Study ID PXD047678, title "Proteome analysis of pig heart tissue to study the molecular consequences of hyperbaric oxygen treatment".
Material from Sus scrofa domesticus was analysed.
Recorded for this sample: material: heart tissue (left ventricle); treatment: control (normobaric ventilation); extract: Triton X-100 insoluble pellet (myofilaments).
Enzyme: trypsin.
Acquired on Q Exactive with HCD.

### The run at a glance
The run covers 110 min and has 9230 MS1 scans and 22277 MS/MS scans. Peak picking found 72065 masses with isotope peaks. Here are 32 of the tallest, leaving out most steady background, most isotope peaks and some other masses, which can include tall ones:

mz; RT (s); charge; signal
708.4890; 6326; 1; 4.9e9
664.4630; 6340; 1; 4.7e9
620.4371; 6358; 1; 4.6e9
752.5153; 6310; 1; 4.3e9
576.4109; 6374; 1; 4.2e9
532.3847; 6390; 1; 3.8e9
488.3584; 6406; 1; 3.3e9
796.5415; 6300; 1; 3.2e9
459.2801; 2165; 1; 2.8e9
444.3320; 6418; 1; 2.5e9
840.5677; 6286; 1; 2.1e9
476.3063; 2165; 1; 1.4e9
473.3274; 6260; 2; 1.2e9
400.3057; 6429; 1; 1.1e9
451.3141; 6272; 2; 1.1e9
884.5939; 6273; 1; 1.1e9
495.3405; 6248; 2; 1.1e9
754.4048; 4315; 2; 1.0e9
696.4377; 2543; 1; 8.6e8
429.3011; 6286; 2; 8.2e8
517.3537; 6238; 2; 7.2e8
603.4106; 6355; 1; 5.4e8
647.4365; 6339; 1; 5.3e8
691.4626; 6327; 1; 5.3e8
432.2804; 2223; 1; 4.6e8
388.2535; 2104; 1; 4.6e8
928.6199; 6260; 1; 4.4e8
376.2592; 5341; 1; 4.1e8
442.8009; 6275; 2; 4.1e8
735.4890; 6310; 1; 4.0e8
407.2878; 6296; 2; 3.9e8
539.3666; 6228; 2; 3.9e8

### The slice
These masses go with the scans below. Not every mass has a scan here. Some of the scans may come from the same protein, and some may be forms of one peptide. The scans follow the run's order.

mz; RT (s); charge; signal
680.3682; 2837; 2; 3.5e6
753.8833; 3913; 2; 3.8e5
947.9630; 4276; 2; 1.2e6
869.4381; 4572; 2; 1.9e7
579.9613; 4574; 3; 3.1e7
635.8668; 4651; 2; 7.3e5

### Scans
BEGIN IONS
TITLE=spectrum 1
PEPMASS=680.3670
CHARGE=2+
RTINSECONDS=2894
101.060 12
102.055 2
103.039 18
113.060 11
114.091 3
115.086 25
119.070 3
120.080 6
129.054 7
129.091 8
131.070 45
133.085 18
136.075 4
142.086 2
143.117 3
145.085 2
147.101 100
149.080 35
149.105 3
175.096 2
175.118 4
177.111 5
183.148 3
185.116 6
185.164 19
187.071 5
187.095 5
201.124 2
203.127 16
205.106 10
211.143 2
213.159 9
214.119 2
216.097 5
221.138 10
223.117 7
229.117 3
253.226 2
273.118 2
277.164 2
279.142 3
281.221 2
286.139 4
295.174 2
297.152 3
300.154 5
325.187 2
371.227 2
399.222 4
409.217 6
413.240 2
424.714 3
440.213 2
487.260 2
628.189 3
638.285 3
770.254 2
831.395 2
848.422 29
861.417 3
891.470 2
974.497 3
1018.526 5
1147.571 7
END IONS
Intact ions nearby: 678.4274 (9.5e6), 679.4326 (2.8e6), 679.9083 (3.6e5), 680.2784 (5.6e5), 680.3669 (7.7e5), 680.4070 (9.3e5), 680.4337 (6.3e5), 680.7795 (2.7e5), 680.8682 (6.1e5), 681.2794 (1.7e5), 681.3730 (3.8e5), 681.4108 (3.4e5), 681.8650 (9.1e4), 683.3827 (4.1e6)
Fragment matches:
y1 +R 175.118
y3 +FS 409.217
y5 +ND 638.285
y7 +PI 848.422
y7 2+ 424.714
y9 +GL 1018.526
y10 +E 1147.571
b2 +IV 213.159
b4 +EG 399.222
y7-NH3 831.395
a2 185.164
a4 371.227
immonium E 102.055
immonium F 120.080
Proposed peptides: {"IVEGLPINDFSR": 0.99}

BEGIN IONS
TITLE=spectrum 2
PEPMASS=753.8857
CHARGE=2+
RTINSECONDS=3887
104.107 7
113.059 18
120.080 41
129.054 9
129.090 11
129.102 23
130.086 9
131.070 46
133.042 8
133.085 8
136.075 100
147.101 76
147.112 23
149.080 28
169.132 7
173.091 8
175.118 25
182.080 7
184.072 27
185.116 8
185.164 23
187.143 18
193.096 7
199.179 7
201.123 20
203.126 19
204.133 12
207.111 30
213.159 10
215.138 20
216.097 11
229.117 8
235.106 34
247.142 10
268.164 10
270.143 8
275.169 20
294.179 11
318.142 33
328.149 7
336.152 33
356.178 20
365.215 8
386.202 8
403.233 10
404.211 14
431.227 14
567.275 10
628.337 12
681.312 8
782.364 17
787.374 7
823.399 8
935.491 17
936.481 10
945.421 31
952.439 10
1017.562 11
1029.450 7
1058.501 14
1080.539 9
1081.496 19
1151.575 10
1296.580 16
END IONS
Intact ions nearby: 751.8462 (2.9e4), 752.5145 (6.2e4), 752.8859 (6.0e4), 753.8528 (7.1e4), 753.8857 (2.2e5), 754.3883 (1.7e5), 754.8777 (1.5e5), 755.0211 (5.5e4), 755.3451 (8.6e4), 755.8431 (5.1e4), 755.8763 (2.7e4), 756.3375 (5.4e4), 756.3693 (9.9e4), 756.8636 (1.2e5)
Fragment matches:
y1 +K 147.112
y2 +F 294.179
y3 +A 365.215
y9 1080.539
y10 +A 1151.575
b3 +[+27.9949]-DVI 356.178
b7 2+ 386.202
b9 +EE 1029.450
y1-H2O 129.102
y1-NH3 130.086
immonium F 120.080
Proposed peptides: {"[+27.9949]-DVIATDKEEIAFK": 0.30}

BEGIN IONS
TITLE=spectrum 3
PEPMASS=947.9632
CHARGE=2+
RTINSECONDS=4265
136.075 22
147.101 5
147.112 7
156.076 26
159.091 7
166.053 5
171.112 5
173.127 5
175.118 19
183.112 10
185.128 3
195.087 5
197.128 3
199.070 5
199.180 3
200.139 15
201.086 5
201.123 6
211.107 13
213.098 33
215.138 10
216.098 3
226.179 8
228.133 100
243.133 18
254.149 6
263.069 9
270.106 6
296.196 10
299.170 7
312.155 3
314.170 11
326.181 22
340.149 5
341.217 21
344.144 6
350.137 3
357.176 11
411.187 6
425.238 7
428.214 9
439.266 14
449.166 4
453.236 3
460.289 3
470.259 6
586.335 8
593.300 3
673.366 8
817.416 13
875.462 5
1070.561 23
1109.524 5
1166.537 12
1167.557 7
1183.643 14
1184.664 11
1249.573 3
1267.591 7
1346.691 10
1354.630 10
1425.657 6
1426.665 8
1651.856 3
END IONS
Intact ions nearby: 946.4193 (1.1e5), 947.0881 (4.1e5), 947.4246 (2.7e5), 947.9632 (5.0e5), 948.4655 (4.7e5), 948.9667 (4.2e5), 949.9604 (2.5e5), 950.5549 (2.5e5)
Fragment matches:
y1 +H 156.076
y2 +G 213.098
y3 +L 326.181
y4 +L 439.266
y5 +F 586.335
y6 +S 673.366
y8 +GS 817.416
y10 +YE 1109.524
y11 +G 1166.537
y12 +T 1267.591
y13 +S 1354.630
y14 +A 1425.657
b2 +LN 228.133
b3 +L 341.217
b4 +E 470.259
y2-H2O 195.087
y12-H2O 1249.573
b2-NH3 211.107
b4-NH3 453.236
a2 200.139
internal-LG 171.112
internal-EA 201.086
internal-LE-CO 215.138
internal-LE 243.133
internal-LEA 314.170
internal-NLE 357.176
internal-NLEA 428.214
immonium Y 136.075
y14 iso1 1426.665
Proposed peptides: {"LNLEASTGYEGSSFLLGH": 0.99}

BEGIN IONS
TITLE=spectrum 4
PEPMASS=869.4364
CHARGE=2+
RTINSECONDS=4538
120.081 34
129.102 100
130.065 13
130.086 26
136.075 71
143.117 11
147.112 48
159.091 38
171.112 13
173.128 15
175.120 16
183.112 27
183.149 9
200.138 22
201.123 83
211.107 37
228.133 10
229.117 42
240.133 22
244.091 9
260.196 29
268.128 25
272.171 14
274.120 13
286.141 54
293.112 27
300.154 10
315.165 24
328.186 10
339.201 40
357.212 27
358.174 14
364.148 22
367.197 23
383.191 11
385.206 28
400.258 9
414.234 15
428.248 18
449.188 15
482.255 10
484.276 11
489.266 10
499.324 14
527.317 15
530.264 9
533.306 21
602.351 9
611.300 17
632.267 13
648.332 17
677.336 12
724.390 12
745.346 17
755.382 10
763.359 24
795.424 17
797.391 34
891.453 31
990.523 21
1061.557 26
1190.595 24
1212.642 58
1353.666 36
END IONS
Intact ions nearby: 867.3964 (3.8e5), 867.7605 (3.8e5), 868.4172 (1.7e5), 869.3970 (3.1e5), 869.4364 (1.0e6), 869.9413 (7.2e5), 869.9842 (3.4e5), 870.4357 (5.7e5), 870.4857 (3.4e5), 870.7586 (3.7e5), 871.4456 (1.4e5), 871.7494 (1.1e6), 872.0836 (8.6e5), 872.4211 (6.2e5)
Fragment matches:
y1 +K 147.112
y2 +L 260.196
y4 +SW 533.306
y5 +D 648.332
y6 +D 763.359
y7 +K 891.453
y8 +V 990.523
y9 +A 1061.557
y10 +E 1190.595
y11 +Y 1353.666
y11 2+ 677.336
y13 2+ +GV 755.382
b2 +EV 229.117
b3 +G 286.141
b4 +V 385.206
y1-H2O 129.102
y1-NH3 130.086
y6-H2O 745.346
b2-H2O 211.107
b3-H2O 268.128
b4-H2O 367.197
b5-H2O 530.264
a2 201.123
a4 357.212
internal-AV-CO 143.117
internal-AV 171.112
internal-SW 274.120
internal-YE 293.112
internal-EAV 300.154
internal-YEA 364.148
internal-AVKD 414.234
internal-EAVK 428.248
immonium Y 136.075
immonium W 159.091
Proposed peptides: {"EVGVYEAVKDDSWLK": 0.99}

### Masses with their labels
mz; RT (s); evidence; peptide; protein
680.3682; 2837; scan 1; IVEGLPINDFSR; MDH1
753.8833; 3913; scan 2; [+27.9949]-DVIATDKEEIAFK (only a guess); MDH1, if the peptide is right
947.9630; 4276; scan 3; LNLEASTGYEGSSFLLGH; TGM2
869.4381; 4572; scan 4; EVGVYEAVKDDSWLK; MDH1
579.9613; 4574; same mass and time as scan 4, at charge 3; EVGVYEAVKDDSWLK; MDH1
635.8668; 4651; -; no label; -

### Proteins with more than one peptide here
- Scans 1 and 4: 2 peptides of Malate dehydrogenase, cytoplasmic (MDH1, P11708). These scans cover residues 206-220 and 299-310 of its 334 residues. Scan 2 may belong here too.